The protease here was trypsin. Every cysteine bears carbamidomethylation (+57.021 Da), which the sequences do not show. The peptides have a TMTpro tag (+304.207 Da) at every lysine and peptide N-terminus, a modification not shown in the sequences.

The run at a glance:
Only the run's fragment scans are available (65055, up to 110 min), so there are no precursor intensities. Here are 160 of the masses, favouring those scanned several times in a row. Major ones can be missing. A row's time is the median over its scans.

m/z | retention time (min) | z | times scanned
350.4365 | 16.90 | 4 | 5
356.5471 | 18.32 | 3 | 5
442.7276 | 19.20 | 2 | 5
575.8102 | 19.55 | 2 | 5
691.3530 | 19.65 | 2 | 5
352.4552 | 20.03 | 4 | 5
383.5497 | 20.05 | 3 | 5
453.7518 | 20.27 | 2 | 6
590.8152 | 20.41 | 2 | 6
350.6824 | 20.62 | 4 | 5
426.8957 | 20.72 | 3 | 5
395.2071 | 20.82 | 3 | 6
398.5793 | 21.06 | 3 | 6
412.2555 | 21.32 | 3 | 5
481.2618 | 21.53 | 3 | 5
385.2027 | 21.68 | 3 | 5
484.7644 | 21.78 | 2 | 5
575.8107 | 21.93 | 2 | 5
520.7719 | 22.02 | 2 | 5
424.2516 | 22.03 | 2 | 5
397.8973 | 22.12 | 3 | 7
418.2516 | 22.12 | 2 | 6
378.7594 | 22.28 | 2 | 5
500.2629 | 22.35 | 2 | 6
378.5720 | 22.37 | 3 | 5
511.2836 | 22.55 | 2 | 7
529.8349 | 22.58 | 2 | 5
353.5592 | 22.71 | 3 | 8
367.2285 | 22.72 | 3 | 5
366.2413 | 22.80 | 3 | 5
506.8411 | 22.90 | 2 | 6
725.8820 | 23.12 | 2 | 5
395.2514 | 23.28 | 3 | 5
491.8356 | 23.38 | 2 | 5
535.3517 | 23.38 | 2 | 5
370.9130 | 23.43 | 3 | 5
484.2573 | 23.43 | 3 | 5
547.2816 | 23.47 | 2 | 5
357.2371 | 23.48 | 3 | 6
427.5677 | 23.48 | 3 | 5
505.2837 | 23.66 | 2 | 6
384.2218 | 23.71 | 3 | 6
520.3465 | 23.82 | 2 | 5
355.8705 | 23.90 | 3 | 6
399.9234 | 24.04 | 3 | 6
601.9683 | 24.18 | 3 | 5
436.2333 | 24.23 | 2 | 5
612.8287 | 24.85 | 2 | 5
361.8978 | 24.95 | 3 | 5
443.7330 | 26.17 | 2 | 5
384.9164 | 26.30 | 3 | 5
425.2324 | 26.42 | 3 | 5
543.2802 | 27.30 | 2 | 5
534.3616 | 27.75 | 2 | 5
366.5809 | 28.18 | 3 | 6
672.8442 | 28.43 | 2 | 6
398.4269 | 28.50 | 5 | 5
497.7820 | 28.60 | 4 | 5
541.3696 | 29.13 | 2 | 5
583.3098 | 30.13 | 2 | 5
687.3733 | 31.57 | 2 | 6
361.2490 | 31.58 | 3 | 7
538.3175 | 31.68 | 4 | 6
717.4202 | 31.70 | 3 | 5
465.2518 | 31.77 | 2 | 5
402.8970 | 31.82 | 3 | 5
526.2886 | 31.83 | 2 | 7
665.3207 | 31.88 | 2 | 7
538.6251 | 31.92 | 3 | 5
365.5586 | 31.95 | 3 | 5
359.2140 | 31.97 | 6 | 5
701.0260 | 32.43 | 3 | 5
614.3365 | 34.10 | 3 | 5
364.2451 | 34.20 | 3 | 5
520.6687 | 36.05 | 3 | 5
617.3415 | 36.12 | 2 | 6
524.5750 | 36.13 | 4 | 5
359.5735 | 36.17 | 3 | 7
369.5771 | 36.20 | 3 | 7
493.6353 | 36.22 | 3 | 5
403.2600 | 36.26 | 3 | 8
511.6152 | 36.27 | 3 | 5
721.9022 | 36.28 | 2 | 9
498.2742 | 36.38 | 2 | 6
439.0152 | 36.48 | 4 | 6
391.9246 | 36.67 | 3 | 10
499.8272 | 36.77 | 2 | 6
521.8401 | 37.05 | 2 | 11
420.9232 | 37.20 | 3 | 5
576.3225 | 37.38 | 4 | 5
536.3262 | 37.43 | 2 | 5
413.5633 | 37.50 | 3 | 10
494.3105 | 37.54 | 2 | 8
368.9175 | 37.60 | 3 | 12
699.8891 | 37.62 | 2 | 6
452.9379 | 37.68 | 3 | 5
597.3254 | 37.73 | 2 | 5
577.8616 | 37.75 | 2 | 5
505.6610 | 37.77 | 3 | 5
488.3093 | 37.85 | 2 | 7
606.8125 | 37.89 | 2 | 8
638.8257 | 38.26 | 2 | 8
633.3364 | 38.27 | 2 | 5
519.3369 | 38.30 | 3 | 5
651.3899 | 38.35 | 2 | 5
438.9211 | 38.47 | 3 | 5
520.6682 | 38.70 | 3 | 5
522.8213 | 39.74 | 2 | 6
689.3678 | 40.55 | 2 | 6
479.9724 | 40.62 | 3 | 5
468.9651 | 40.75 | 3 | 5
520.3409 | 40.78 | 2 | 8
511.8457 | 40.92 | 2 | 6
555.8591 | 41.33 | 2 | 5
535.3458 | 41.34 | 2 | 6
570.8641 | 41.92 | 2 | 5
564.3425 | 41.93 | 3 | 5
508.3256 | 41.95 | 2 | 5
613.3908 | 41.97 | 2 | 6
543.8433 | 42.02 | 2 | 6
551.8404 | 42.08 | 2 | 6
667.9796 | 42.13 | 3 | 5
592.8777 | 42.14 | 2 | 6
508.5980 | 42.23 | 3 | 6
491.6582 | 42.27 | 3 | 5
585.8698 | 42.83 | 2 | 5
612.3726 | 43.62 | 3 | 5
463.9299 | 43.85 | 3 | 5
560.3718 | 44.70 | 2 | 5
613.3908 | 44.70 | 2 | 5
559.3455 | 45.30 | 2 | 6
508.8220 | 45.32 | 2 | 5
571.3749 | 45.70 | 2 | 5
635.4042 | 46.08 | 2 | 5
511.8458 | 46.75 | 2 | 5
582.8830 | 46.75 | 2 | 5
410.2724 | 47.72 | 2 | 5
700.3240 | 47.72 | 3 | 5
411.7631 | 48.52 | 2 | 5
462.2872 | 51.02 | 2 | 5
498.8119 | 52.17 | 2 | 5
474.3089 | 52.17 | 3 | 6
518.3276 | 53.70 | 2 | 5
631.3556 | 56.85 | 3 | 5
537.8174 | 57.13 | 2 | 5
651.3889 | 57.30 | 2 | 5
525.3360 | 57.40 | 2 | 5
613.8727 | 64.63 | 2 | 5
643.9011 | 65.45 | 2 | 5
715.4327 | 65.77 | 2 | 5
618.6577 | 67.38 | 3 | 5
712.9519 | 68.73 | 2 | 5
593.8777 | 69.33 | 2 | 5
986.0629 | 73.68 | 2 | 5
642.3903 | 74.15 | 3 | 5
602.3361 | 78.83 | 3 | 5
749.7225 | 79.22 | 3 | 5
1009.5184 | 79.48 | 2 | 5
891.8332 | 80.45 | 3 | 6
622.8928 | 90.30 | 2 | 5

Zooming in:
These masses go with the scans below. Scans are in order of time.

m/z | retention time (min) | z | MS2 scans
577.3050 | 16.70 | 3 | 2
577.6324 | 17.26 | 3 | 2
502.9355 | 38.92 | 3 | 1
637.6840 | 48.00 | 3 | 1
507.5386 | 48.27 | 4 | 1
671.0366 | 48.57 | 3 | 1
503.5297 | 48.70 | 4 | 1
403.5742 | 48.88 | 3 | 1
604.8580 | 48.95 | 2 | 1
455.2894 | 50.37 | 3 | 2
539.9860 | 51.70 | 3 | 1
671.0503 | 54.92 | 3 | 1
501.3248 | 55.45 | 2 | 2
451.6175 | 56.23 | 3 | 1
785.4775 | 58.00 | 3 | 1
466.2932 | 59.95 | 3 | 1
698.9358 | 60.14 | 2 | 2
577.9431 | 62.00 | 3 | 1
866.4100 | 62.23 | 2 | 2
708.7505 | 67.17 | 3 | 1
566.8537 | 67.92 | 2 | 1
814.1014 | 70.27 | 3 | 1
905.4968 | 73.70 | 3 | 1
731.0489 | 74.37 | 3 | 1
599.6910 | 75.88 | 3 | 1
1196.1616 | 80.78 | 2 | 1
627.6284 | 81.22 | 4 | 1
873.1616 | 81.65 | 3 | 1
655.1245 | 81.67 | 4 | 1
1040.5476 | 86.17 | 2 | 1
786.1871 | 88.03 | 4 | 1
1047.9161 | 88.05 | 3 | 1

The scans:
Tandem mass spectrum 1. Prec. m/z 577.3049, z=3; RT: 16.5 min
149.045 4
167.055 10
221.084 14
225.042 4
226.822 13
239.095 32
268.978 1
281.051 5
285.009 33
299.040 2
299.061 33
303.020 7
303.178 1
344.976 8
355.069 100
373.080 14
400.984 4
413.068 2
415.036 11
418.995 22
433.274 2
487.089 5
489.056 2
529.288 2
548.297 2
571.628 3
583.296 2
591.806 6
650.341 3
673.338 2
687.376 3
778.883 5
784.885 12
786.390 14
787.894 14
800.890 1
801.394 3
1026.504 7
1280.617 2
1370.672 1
Fragment matches: y8 (1026.504), y9++ (591.806), y6 (801.394), precursor-NH3+++ (571.628), b8++ (650.341), b3-NH3 (687.376), y9-NH3++ (583.296), b1 (433.274), b2 (548.297), b6++ (529.288), y5 (673.338), y10-NH3 (1280.617), y2 (303.178)
Proposed sequence: QDRPQQQNQQR 0.90

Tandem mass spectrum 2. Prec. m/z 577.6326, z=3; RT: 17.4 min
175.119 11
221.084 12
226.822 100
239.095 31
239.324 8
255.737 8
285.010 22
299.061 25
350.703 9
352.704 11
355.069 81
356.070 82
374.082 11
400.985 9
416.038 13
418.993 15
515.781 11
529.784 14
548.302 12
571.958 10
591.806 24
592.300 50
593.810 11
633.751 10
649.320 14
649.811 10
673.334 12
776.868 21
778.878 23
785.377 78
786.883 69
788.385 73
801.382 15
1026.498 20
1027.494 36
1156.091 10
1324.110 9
Compared with scan 1, this peptide measures about 0.98 Da heavier. Recurring here: that scan's b2, y5 and y6. Moved by the same mass, divided by the ion's charge: scan 1's b6++ to 529.784, y8 to 1027.494, y9++ to 592.300.
Fragment matches: y9++ (592.300), y8 (1027.494), b10++ (778.878), y6 (801.382), b6++ (529.784), b2 (548.302), y5 (673.334), y1 (175.119), b3++ (352.704), b7++ (593.810), y10++ (649.811), precursor-NH3+++ (571.958)
Proposed sequence: QDRPQ[Deamidated]QQNQQR 0.80; alternatively QDRPQQ[Deamidated]QNQQR 0.15
The doubt is over which residue is modified.

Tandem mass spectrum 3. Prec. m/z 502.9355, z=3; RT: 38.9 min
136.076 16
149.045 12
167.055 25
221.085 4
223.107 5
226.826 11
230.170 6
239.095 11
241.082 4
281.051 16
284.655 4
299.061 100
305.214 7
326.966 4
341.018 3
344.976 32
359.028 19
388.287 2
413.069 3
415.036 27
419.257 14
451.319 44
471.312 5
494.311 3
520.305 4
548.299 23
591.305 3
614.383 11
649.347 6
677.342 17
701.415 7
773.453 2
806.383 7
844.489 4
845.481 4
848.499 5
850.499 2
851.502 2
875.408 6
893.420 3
Fragment matches: y1 (451.319), b2 (548.299), b3 (677.342), imm Y (136.076), b1 (419.257), y2 (614.383), y3 (701.415), tag ion (305.214), b4 (806.383), b5-H2O (875.408), a3 (649.347), a2 (520.305), b5 (893.420)
Proposed sequence: NEEESYK 0.99

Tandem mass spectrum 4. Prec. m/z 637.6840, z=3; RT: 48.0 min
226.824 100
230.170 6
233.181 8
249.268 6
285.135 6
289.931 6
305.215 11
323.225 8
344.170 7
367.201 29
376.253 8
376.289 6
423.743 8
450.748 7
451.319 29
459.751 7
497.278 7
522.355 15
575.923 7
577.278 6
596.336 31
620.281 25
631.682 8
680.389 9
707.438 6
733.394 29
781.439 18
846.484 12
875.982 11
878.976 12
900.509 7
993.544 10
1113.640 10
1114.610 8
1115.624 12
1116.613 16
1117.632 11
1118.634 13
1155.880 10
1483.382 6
Fragment matches: b3 (596.336), b4 (733.394), b4++ (367.201), y1 (451.319), y4 (781.439), b5 (846.484), tag ion (305.215), b6 (993.544), y3 (680.389), precursor-H2O+++ (631.682), b5++ (423.743), y5-H2O++ (450.748), y5++ (459.751), b6++ (497.278)
Proposed sequence: YGAHIFHTNDK 0.99

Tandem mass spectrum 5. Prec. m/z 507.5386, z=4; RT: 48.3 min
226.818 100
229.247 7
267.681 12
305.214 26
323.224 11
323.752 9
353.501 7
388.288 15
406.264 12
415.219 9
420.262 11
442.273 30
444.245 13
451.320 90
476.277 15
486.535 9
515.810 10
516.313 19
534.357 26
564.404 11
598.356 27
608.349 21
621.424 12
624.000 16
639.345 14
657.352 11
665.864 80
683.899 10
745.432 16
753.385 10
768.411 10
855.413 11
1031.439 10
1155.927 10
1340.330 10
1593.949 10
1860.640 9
Fragment matches: y1 (451.320), b9++ (665.864), b5++ (442.273), y2 (598.356), tag ion (305.214), y2-CH4SO (534.357), b8++ (608.349), b9+++ (444.245), b3++ (323.224), b9-NH3++ (657.352), b6++ (515.810)
Proposed sequence: RIAHTFANDVM[Oxidation]K 0.99

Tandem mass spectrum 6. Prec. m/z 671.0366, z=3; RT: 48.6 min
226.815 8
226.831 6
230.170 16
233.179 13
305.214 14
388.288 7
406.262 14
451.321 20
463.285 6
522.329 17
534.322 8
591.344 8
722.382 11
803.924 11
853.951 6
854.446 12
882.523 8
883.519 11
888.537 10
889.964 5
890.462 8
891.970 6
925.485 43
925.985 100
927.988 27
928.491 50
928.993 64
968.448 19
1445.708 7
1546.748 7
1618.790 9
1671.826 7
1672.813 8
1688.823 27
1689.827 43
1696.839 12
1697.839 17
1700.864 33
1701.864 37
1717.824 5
Fragment matches: y1 (451.321), b7 (968.448), y3++ (522.329), b1 (406.262), tag ion (305.214), b5 (722.382), b4 (591.344), b3 (534.322), b2 (463.285)
Proposed sequence: TGAGMMDCKK 0.90

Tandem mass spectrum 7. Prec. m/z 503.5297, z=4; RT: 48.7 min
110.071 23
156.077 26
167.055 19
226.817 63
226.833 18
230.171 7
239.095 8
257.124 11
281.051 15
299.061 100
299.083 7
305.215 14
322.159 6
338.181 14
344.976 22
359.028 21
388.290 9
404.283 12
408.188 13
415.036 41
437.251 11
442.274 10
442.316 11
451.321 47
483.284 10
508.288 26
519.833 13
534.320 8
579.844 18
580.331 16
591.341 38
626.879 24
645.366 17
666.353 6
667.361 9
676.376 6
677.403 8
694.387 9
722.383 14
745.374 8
Same neutral mass as scan 6, at another charge and at about the same time. Shared peaks include that scan's b3, b4, b5 and y1.
Fragment matches: y1 (451.321), b4 (591.341), y4++ (579.844), y5++ (645.366), tag ion (305.215), b5 (722.383), y2++ (442.316), a5 (694.387), b3 (534.320)
Proposed sequence: TGAGMMDCKK 0.99

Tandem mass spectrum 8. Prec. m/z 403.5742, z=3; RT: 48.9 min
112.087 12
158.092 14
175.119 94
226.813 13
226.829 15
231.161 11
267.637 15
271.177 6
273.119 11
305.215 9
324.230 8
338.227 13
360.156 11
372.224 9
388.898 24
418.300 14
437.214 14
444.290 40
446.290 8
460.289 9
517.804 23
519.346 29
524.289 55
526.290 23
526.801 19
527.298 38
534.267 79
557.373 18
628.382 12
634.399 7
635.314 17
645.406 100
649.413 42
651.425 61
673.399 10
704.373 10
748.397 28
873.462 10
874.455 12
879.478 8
Fragment matches: y1 (175.119), y4 (534.267), y6 (748.397), b6++ (517.804), b2-NH3 (557.373), y5 (635.314), y4++ (267.637), y1-NH3 (158.092), y3 (437.214), b3++ (338.227), imm R-NH3 (112.087), b1++ (231.161), internal PFD (360.156), y2-NH3 (273.119), b5++ (460.289), tag ion (305.215)
Proposed sequence: RLTPFDR 0.99

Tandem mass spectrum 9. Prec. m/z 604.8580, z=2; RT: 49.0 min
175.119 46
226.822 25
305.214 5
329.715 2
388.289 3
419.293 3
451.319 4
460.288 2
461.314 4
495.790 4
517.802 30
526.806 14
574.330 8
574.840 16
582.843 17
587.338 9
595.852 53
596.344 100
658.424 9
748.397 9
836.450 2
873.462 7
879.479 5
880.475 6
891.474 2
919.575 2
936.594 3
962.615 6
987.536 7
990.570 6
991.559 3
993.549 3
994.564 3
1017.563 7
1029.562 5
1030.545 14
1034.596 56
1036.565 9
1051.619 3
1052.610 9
The same neutral mass as scan 8, in a different charge state and at about the same time. Recurring here: that scan's b5++, b6++, y1 and y6.
Fragment matches: precursor-NH3++ (596.344), b6 (1034.596), precursor-H2O++ (595.852), y1 (175.119), b6++ (517.802), y6 (748.397), b3-NH3 (658.424), b6-NH3 (1017.563), tag ion (305.214), b1 (461.314), b5 (919.575), b5++ (460.288)
Proposed sequence: RLTPFDR 0.60

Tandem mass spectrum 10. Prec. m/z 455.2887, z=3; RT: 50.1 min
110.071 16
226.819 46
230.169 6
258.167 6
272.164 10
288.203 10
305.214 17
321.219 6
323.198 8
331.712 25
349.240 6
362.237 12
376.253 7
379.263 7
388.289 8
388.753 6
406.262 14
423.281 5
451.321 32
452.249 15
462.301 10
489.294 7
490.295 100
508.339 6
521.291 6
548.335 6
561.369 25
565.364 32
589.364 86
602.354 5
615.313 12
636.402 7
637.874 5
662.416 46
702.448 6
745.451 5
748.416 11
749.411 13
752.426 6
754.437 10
Fragment matches: b2 (490.295), b3 (589.364), y3 (662.416), y2 (565.364), y1 (451.321), a3 (561.369), y3++ (331.712), tag ion (305.214), b1 (362.237), a2 (462.301), y3-NH3++ (323.198), b4 (702.448), y2-NH3 (548.335)
Proposed sequence: GQVIPNK 0.98

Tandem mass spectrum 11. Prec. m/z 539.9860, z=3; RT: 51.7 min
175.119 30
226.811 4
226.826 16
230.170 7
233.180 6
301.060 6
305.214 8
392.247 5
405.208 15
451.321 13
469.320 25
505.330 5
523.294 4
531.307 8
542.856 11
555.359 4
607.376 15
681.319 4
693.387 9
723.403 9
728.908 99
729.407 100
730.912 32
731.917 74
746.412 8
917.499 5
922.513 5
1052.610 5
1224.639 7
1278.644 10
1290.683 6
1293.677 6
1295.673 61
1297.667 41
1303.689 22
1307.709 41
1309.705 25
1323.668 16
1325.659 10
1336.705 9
Fragment matches: y1 (175.119), b3++ (469.320), y3 (405.208), b5++ (607.376), b4++ (542.856), tag ion (305.214), b1 (392.247), b2 (505.330), y5 (681.319)
Proposed sequence: SLKFETER 0.90

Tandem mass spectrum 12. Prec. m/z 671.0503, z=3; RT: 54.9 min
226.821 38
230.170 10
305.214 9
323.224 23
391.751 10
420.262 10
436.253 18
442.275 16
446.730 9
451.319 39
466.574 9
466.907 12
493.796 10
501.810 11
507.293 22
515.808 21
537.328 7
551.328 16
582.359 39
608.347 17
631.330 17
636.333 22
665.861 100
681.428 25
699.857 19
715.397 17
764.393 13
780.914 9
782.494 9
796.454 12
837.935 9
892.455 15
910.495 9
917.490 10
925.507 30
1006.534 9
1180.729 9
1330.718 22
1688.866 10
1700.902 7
Relative to scan 5, this peptide measures about 16.00 Da lighter. Recurring here: that scan's b3++, b5++, b6++, b8++, b9++ and y1. Moved by the same mass: that scan's y2 to 582.359.
Fragment matches: b9++ (665.861), y2 (582.359), y1 (451.319), y3 (681.428), b3++ (323.224), b6-NH3++ (507.293), b9 (1330.718), b6++ (515.808), b10++ (715.397), b8++ (608.347), b7++ (551.328), b5++ (442.275), y4 (796.454), b4++ (391.751), y5 (910.495), b4 (782.494), tag ion (305.214), b11++ (780.914)
Proposed sequence: RIAHTFANDVMK 0.99

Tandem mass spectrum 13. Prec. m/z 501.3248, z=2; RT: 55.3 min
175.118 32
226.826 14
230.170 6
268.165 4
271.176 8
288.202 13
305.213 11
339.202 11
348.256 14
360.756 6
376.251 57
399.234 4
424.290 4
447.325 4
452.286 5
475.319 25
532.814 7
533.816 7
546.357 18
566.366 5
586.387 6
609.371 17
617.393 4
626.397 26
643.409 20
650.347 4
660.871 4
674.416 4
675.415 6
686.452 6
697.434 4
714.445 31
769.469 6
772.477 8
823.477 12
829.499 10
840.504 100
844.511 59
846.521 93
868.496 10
Fragment matches: b1 (376.251), y1 (175.118), b5 (714.445), y6 (626.397), b4 (643.409), y6-NH3 (609.371), a1 (348.256), y2 (288.202), tag ion (305.213), internal PLGA (339.202), y2-NH3 (271.176), a5 (686.452), b3 (586.387), internal PLGAL (452.286), internal PLG (268.165), y4-NH3 (399.234)
Proposed sequence: APLGALR 0.75

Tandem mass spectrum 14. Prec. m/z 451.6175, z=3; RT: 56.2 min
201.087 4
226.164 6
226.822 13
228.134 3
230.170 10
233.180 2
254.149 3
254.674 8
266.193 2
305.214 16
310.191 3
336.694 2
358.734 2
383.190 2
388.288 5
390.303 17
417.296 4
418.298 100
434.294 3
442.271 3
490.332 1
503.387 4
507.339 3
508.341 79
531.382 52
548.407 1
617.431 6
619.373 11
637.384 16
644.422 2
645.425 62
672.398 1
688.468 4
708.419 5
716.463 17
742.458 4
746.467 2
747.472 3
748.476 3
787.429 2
Fragment matches: b1 (418.298), y2 (508.341), b3 (645.425), b2 (531.382), b4 (716.463), a1 (390.303), y3 (637.384), tag ion (305.214), y3-H2O (619.373), y2++ (254.674), y1++ (226.164), a3 (617.431), y4 (708.419), a4 (688.468), internal AE (201.087), a2 (503.387), internal IN (228.134), y1-NH3 (434.294), y3-H2O++ (310.191), y2-H2O (490.332)
Proposed sequence: LINAEGK 0.75; alternatively IINAEGK 0.20
Leucine and isoleucine cannot be told apart here.

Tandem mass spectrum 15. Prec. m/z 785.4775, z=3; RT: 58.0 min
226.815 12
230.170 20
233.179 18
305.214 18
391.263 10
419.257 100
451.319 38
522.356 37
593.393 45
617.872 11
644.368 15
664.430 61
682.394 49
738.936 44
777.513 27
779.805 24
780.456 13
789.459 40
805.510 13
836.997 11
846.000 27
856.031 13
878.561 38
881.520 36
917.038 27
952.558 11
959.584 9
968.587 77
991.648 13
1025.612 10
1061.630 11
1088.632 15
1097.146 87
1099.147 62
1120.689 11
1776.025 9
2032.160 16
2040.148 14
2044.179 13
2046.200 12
Fragment matches: b1 (419.257), y13++ (968.587), y4 (664.430), b7++ (682.394), y3 (593.393), b8++ (738.936), b9++ (789.459), y1 (451.319), y6 (878.561), y2 (522.356), b11++ (881.520), y5 (777.513), b10++ (846.000), b12++ (917.038), precursor-NH3+++ (779.805), tag ion (305.214), b3 (644.368), y11++ (856.031), y10++ (805.510), b9-H2O++ (780.456), y7 (991.648), b10-H2O++ (836.997), b6++ (617.872), b13++ (952.558), y8 (1120.689), a1 (391.263), y13-H2O++ (959.584)
Proposed sequence: NPQTGKEITIAAAK 0.99

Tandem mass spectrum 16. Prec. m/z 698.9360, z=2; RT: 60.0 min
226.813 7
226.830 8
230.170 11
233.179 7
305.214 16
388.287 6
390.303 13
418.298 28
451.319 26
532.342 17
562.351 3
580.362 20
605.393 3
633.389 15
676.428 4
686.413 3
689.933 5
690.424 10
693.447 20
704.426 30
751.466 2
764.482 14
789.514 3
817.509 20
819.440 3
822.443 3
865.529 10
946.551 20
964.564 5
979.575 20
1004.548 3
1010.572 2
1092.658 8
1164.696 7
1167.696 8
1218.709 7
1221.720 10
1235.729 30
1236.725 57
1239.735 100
Fragment matches: b4 (704.426), b1 (418.298), y1 (451.319), b6 (946.551), y6 (979.575), b5 (817.509), y3 (693.447), y2 (580.362), b2 (532.342), tag ion (305.214), b3 (633.389), y4 (764.482), a1 (390.303), precursor-NH3++ (690.424), y5 (865.529), precursor-H2O++ (689.933), a4 (676.428), a5 (789.514), a3 (605.393), b4-H2O (686.413), y2-H2O (562.351)
Proposed sequence: LNTALEK 0.99

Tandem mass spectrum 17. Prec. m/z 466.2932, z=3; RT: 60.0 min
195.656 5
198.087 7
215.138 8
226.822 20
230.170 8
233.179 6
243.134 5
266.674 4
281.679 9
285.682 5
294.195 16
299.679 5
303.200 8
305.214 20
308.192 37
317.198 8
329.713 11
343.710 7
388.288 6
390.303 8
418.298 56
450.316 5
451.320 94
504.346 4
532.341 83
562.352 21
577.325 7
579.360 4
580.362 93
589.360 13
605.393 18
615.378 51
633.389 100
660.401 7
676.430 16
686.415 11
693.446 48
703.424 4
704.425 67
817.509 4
The same neutral mass as scan 16, in a different charge state and at about the same time. Recurring here: that scan's b1, b2, b3, b4, b5, y1, y2 and y3.
Fragment matches: b3 (633.389), y1 (451.320), y2 (580.362), b2 (532.341), b4 (704.425), b1 (418.298), b3-H2O (615.378), y3 (693.446), y2-H2O (562.352), tag ion (305.214), a3 (605.393), a4 (676.430), b4-H2O (686.415), y2-H2O++ (281.679), a1 (390.303), internal LE-CO (215.138), internal LE (243.134), b5 (817.509), a2 (504.346)
Proposed sequence: LNTALEK 0.99

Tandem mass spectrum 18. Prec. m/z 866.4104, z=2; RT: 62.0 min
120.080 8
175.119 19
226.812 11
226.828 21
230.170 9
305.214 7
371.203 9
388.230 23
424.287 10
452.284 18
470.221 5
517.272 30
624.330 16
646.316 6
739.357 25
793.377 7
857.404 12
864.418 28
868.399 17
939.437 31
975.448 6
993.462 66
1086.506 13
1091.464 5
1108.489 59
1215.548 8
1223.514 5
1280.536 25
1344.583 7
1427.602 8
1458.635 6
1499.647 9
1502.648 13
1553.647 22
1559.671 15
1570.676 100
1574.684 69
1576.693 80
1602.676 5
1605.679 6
Fragment matches: y8 (993.462), y9 (1108.489), b6 (939.437), y4 (517.272), y7 (864.418), b4 (739.357), y11 (1280.536), y3 (388.230), y1 (175.119), b1 (452.284), b5 (868.399), b3 (624.330), b7 (1086.506), precursor-H2O++ (857.404), a1 (424.287), y3-NH3 (371.203), b8 (1215.548), imm F (120.080), tag ion (305.214), b9 (1344.583), y6 (793.377), b10 (1458.635), y5 (646.316), y8-H2O (975.448), y10 (1223.514), y9-NH3 (1091.464)
Proposed sequence: FGDDEAFEENVR 0.99

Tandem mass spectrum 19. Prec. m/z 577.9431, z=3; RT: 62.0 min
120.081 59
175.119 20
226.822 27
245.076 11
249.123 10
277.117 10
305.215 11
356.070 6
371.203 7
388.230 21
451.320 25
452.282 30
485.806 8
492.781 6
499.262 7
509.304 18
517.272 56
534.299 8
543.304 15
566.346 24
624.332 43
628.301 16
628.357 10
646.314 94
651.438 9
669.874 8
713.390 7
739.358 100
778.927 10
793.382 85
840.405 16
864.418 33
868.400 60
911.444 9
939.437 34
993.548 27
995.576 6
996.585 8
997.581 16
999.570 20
The same neutral mass as scan 18, in a different charge state and at about the same time. Shared peaks include scan 18's b5, b6, y1, y3, y4, y5, y6 and y7.
Fragment matches: b4 (739.358), y5 (646.314), y6 (793.382), b5 (868.400), imm F (120.081), y4 (517.272), b3 (624.332), b6 (939.437), y7 (864.418), b1 (452.282), y3 (388.230), y1 (175.119), b2 (509.304), y5-H2O (628.301), a5 (840.405), tag ion (305.215), internal DE (245.076), internal FE (277.117), internal FE-CO (249.123), a6 (911.444), y3-NH3 (371.203), y4-H2O (499.262)
Proposed sequence: FGDDEAFEENVR 0.99

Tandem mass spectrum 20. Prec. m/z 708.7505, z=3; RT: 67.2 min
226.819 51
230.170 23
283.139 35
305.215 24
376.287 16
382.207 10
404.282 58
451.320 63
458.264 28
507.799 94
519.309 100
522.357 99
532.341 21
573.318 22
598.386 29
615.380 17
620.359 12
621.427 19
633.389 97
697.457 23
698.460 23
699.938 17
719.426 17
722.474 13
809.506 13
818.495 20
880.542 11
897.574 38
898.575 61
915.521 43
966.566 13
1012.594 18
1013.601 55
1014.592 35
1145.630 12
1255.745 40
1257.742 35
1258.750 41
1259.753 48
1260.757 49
Fragment matches: y2 (522.357), b3 (633.389), y1 (451.320), b6 (915.521), b7 (1014.592), internal PGQ (283.139), tag ion (305.215), b2 (532.341), y3 (621.427), b3-H2O (615.380), y5 (809.506), y4 (722.474), b8 (1145.630), y6 (880.542), internal PGQV (382.207)
Proposed sequence: QVTPGQVMVASTVAK 0.99

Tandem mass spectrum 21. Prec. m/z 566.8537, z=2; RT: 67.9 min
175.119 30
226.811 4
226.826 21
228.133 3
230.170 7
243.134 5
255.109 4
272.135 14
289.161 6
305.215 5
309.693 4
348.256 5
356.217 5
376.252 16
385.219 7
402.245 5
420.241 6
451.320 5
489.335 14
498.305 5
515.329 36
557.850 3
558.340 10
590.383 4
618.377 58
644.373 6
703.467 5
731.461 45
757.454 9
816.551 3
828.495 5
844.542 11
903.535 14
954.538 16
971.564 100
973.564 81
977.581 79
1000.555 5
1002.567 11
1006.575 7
Fragment matches: b3 (618.377), b4 (731.461), y4 (515.329), y1 (175.119), b1 (376.252), y2-NH3 (272.135), b2 (489.335), b5 (844.542), precursor-NH3++ (558.340), y6 (757.454), y3-NH3 (385.219), y2 (289.161), y5 (644.373), internal LEL (356.217), tag ion (305.215), internal LE (243.134), a4 (703.467), y4-NH3 (498.305), y3 (402.245), a1 (348.256), a3 (590.383), internal LN (228.133), precursor-H2O++ (557.850), a5 (816.551)
Proposed sequence: ALELLNR 0.99

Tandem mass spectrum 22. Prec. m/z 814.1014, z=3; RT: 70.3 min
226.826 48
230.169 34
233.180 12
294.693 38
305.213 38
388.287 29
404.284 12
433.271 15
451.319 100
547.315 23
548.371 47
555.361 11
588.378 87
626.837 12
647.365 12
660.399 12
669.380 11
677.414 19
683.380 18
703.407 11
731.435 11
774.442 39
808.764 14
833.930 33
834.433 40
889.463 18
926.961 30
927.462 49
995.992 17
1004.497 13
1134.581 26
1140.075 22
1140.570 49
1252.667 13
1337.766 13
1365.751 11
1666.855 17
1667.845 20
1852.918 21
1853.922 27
Fragment matches: y1 (451.319), y2 (588.378), b13++ isotope (927.462), b11++ isotope (834.433), y4 (774.442), y2++ (294.693), tag ion (305.213), b11++ (833.930), b13++ (926.961), b13 isotope (1853.922), b13 (1852.918), b11 isotope (1667.845), b9++ (683.380), y5 (889.463), b11 (1666.855), b8 (1252.667), b8++ (626.837), b9 (1365.751), y3 (703.407)
Proposed sequence: YTRPEMGLLWDADHK 0.99

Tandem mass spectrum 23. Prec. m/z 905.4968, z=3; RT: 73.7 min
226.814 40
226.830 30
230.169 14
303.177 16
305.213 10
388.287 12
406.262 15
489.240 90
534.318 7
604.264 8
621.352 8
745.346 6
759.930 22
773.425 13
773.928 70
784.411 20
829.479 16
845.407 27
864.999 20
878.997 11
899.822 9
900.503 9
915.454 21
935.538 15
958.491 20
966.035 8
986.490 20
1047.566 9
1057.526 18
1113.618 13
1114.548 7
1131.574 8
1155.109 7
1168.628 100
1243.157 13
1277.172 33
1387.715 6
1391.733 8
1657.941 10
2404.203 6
Fragment matches: y12 (1168.628), y5 (489.240), b9++ (773.928), y9 (845.407), b5 (915.454), b6 (986.490), y10 (958.491), y15++ (864.999), b4 (784.411), b7 (1057.526), y14++ (829.479), y3 (303.177), b1 (406.262), b12++ (935.538), b16++ (1113.618), b11++ (878.997), y14 (1657.941), tag ion (305.213), y18++ (1047.566), precursor-NH3+++ (899.822), y6 (604.264), b3 (621.352), y17++ (966.035), b8 (1114.548), b2 (534.318), y20++ (1155.109)
Proposed sequence: TQSYMAAGKPIIGAIDGEGAR 0.99

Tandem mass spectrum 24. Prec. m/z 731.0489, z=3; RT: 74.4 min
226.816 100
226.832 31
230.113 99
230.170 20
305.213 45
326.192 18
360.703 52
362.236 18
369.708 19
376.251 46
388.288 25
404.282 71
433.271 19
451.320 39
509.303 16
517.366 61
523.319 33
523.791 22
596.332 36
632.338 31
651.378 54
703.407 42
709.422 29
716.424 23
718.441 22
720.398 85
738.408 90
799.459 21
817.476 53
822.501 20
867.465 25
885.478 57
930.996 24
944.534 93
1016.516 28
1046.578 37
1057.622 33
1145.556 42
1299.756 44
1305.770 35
Fragment matches: y2 (230.113), b4 (738.408), b4-H2O (720.398), b5 (885.478), b3 (651.378), internal PADKT (817.476), b1 (376.251), tag ion (305.213), b7 (1145.556), y7 (1046.578), b2 (523.319), b6 (1016.516), b5-H2O (867.465), b11++ (930.996), internal PADK (716.424), y7++ (523.791)
Proposed sequence: AFQSFMEPADKTPN 0.99

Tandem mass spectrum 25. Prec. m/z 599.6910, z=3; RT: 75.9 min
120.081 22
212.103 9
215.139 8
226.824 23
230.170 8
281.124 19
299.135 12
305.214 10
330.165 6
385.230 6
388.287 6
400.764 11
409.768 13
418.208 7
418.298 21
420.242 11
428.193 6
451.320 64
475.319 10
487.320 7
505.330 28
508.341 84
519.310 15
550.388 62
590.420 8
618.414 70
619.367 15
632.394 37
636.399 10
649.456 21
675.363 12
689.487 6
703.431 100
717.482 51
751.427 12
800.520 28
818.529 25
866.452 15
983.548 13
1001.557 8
Fragment matches: y2 (508.341), b3 (618.414), y1 (451.320), b4 (717.482), b2 (505.330), b5-H2O (800.520), b5 (818.529), b1 (418.298), y3-NH3 (619.367), y5 (866.452), y4 (751.427), y3 (636.399), tag ion (305.214), a3 (590.420), internal TL (215.139), b2-H2O (487.320), internal TLD (330.165), a4 (689.487)
Proposed sequence: ISLVTLDDQGK 0.99

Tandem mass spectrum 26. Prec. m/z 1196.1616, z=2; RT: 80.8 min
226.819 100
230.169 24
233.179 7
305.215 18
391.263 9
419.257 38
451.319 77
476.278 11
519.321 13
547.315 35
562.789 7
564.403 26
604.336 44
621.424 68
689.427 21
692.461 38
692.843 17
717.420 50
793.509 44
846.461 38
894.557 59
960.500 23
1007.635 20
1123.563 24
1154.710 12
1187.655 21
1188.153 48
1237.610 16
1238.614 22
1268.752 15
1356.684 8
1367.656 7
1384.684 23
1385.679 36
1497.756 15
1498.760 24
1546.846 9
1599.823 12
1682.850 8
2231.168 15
Fragment matches: y1 (451.319), y3 (621.424), y6 (894.557), b5 (717.420), precursor-NH3++ isotope (1188.153), b4 (604.336), y5 (793.509), y4 (692.461), b6 (846.461), b1 (419.257), b10 isotope (1385.679), b3 (547.315), y2 (564.403), b11 isotope (1498.760), b8 (1123.563), b10 (1384.684), b7 (960.500), b9 isotope (1238.614), precursor-NH3++ (1187.655), a5 (689.427), y7 (1007.635), tag ion (305.215), b9 (1237.610), b11 (1497.756), y9 (1268.752), a3 (519.321), y8 (1154.710), b2 (476.278), a1 (391.263), a10 (1356.684), b10-NH3 (1367.656)
Proposed sequence: NGAGIENYNFITTAGLK 0.99

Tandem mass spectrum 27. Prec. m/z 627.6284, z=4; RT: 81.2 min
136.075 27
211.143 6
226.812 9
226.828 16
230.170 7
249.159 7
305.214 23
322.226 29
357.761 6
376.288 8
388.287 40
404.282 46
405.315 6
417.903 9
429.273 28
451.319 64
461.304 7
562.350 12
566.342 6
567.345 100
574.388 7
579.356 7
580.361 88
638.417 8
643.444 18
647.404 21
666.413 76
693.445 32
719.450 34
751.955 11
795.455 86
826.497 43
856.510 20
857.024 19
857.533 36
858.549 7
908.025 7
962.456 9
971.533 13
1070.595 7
Fragment matches: b2 (567.345), y2 (580.361), b4 (795.455), b3 (666.413), y1 (451.319), b1 (404.282), b9++ (826.497), internal PLKVD (857.533), b7++ (719.450), y3 (693.445), imm Y (136.075), tag ion (305.214), internal KVD (647.404), y4 (856.510), y9++ (857.024), internal PLK (643.444), y5 (971.533), y2-H2O (562.350), y7++ (751.955), a1 (376.288), a3 (638.417), b10++ (908.025), y6 (1070.595), internal PL (211.143)
Proposed sequence: VYVEPLKVDYLEK 0.99

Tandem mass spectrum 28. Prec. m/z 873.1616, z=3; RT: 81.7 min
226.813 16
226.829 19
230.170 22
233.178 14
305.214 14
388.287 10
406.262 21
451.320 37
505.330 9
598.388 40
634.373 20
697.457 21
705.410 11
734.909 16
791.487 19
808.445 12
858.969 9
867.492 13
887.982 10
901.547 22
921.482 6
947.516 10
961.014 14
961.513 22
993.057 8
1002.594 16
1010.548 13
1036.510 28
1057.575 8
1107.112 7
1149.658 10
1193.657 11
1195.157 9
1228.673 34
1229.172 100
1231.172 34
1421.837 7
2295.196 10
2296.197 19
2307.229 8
Fragment matches: y2 (598.388), y1 (451.320), b7 (1036.510), y5 (901.547), b12++ isotope (961.513), b1 (406.262), y3 (697.457), b3 (634.373), y8++ (791.487), y6 (1002.594), b8++ (734.909), b12++ (961.014), tag ion (305.214), b13++ (1010.548), precursor-NH3+++ (867.492), b9++ (808.445), b4 (705.410), y7 (1149.658), b2 (505.330), b10++ (858.969), b6 (921.482)
Proposed sequence: TVEASEDKFTGFVFK 0.99

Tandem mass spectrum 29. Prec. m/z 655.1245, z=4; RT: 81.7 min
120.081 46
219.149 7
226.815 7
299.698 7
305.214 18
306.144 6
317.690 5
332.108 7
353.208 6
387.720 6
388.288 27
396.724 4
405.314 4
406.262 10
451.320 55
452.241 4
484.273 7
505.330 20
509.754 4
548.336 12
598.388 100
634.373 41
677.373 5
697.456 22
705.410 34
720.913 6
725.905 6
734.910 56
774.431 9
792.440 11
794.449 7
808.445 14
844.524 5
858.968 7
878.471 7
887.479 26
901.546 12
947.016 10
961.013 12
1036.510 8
Same neutral mass as scan 28, at another charge and at about the same time. Recurring here: scan 28's b8++, b9++, b10++, b12++, y1, y2, y3 and y5.
Fragment matches: y2 (598.388), b8++ (734.910), y1 (451.320), imm F (120.081), b3 (634.373), b4 (705.410), b11++ (887.479), y3 (697.456), b2 (505.330), tag ion (305.214), b9++ (808.445), y5 (901.546), internal DK (548.336), b12++ (961.013), b5 (792.440), b1 (406.262), b5-H2O (774.431), b7 (1036.510), b10++ (858.968), internal SED (332.108), y2++ (299.698), b11-H2O++ (878.471), internal FTG (306.144), b8-H2O++ (725.905), y4 (844.524)
Proposed sequence: TVEASEDKFTGFVFK 0.99

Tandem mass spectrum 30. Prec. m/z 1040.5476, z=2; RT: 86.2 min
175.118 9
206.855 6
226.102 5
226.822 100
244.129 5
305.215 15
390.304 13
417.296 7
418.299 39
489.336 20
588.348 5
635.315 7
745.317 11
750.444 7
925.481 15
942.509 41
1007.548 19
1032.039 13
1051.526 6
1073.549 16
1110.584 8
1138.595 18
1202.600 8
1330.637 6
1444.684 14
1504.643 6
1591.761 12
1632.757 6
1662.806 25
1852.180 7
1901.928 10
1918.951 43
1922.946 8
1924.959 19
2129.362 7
Fragment matches: y8 (942.509), b1 (418.299), y14 (1662.806), b2 (489.336), b6 (1007.548), b7 (1138.595), y9 (1073.549), tag ion (305.215), y8-NH3 (925.481), y12 (1444.684), precursor-NH3++ (1032.039), a1 (390.304), y13 (1591.761), y1 (175.118), y10 (1202.600), b4 (750.444), y5 (635.315), y11 (1330.637)
Proposed sequence: LAFNQEMPPLMSIER 0.99

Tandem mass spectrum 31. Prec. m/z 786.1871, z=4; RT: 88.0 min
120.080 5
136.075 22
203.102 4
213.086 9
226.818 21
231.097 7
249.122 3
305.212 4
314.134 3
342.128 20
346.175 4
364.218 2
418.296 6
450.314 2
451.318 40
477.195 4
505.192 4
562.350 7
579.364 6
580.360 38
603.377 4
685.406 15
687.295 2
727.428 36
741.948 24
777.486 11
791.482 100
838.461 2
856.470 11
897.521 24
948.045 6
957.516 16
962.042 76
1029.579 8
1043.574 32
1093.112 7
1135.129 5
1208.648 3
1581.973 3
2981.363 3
Fragment matches: b12++ (791.482), b15++ (962.042), y1 (451.318), y2 (580.360), y3 (727.428), b16++ (1043.574), b14++ (897.521), b11++ (741.948), imm Y (136.075), internal PDE (342.128), y5 (957.516), b10++ (685.406), y4 (856.470), internal PD (213.086), y2-H2O (562.350), internal TE (231.097), b17++ (1093.112), b1 (418.296), b8++ (579.364), imm F (120.080), b18-NH3++ (1135.129), internal PDEY (505.192), tag ion (305.212), internal TE-CO (203.102), b3 (603.377), y4-H2O (838.461), y3++ (364.218)
Proposed sequence: LGQLLATRPDLVPDEYVTEFEK 0.99

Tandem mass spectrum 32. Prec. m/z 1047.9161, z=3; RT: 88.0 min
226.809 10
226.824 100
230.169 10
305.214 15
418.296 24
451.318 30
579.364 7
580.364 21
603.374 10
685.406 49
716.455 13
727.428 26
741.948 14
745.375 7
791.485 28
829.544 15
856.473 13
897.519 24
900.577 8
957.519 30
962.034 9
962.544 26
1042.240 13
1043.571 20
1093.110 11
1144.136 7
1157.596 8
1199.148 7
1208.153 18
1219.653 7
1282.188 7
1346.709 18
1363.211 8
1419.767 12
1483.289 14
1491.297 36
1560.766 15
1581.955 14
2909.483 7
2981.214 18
Same neutral mass as scan 31, at another charge and at about the same time. Shared peaks include that scan's b15++, b16++, b17++, y1, y2, y3, y4 and y5.
Fragment matches: b10++ (685.406), y5 (957.519), y1 (451.318), b12++ (791.485), y3 (727.428), b14++ (897.519), b1 (418.296), y2 (580.364), b16++ (1043.571), b19++ (1208.153), b5 (829.544), y10 (1560.766), tag ion (305.214), b11++ (741.948), b12 (1581.955), precursor-NH3+++ (1042.240), y4 (856.473), b4 (716.455), b17++ (1093.110), b3 (603.374), b15++ (962.034), b6 (900.577), b8++ (579.364), y7 (1219.653), b19-H2O++ (1199.148)
Proposed sequence: LGQLLATRPDLVPDEYVTEFEK 0.99

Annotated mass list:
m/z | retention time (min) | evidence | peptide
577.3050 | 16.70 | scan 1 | QDRPQQQNQQR
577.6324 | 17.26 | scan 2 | QDRPQ[Deamidated]QQNQQR (site uncertain)
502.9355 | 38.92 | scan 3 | NEEESYK
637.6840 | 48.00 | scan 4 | YGAHIFHTNDK
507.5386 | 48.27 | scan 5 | RIAHTFANDVM[Oxidation]K
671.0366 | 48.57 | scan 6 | TGAGMMDCKK
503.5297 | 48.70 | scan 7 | TGAGMMDCKK
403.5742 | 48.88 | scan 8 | RLTPFDR
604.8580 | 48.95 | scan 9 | RLTPFDR (uncertain)
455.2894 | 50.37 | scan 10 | GQVIPNK
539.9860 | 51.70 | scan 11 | SLKFETER
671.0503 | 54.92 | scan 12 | RIAHTFANDVMK
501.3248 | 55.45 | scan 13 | APLGALR (uncertain)
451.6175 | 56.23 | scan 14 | LINAEGK (I or L uncertain)
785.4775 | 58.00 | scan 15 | NPQTGKEITIAAAK
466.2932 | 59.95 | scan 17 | LNTALEK
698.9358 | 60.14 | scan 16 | LNTALEK
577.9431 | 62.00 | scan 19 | FGDDEAFEENVR
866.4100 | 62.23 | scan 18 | FGDDEAFEENVR
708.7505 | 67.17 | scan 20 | QVTPGQVMVASTVAK
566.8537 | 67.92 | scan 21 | ALELLNR
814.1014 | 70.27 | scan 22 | YTRPEMGLLWDADHK
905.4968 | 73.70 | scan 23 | TQSYMAAGKPIIGAIDGEGAR
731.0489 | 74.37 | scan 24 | AFQSFMEPADKTPN
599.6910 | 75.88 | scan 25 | ISLVTLDDQGK
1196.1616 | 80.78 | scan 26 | NGAGIENYNFITTAGLK
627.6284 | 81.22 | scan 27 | VYVEPLKVDYLEK
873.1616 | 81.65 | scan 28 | TVEASEDKFTGFVFK
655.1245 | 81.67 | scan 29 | TVEASEDKFTGFVFK
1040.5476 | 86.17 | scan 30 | LAFNQEMPPLMSIER
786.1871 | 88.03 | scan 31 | LGQLLATRPDLVPDEYVTEFEK
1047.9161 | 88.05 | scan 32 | LGQLLATRPDLVPDEYVTEFEK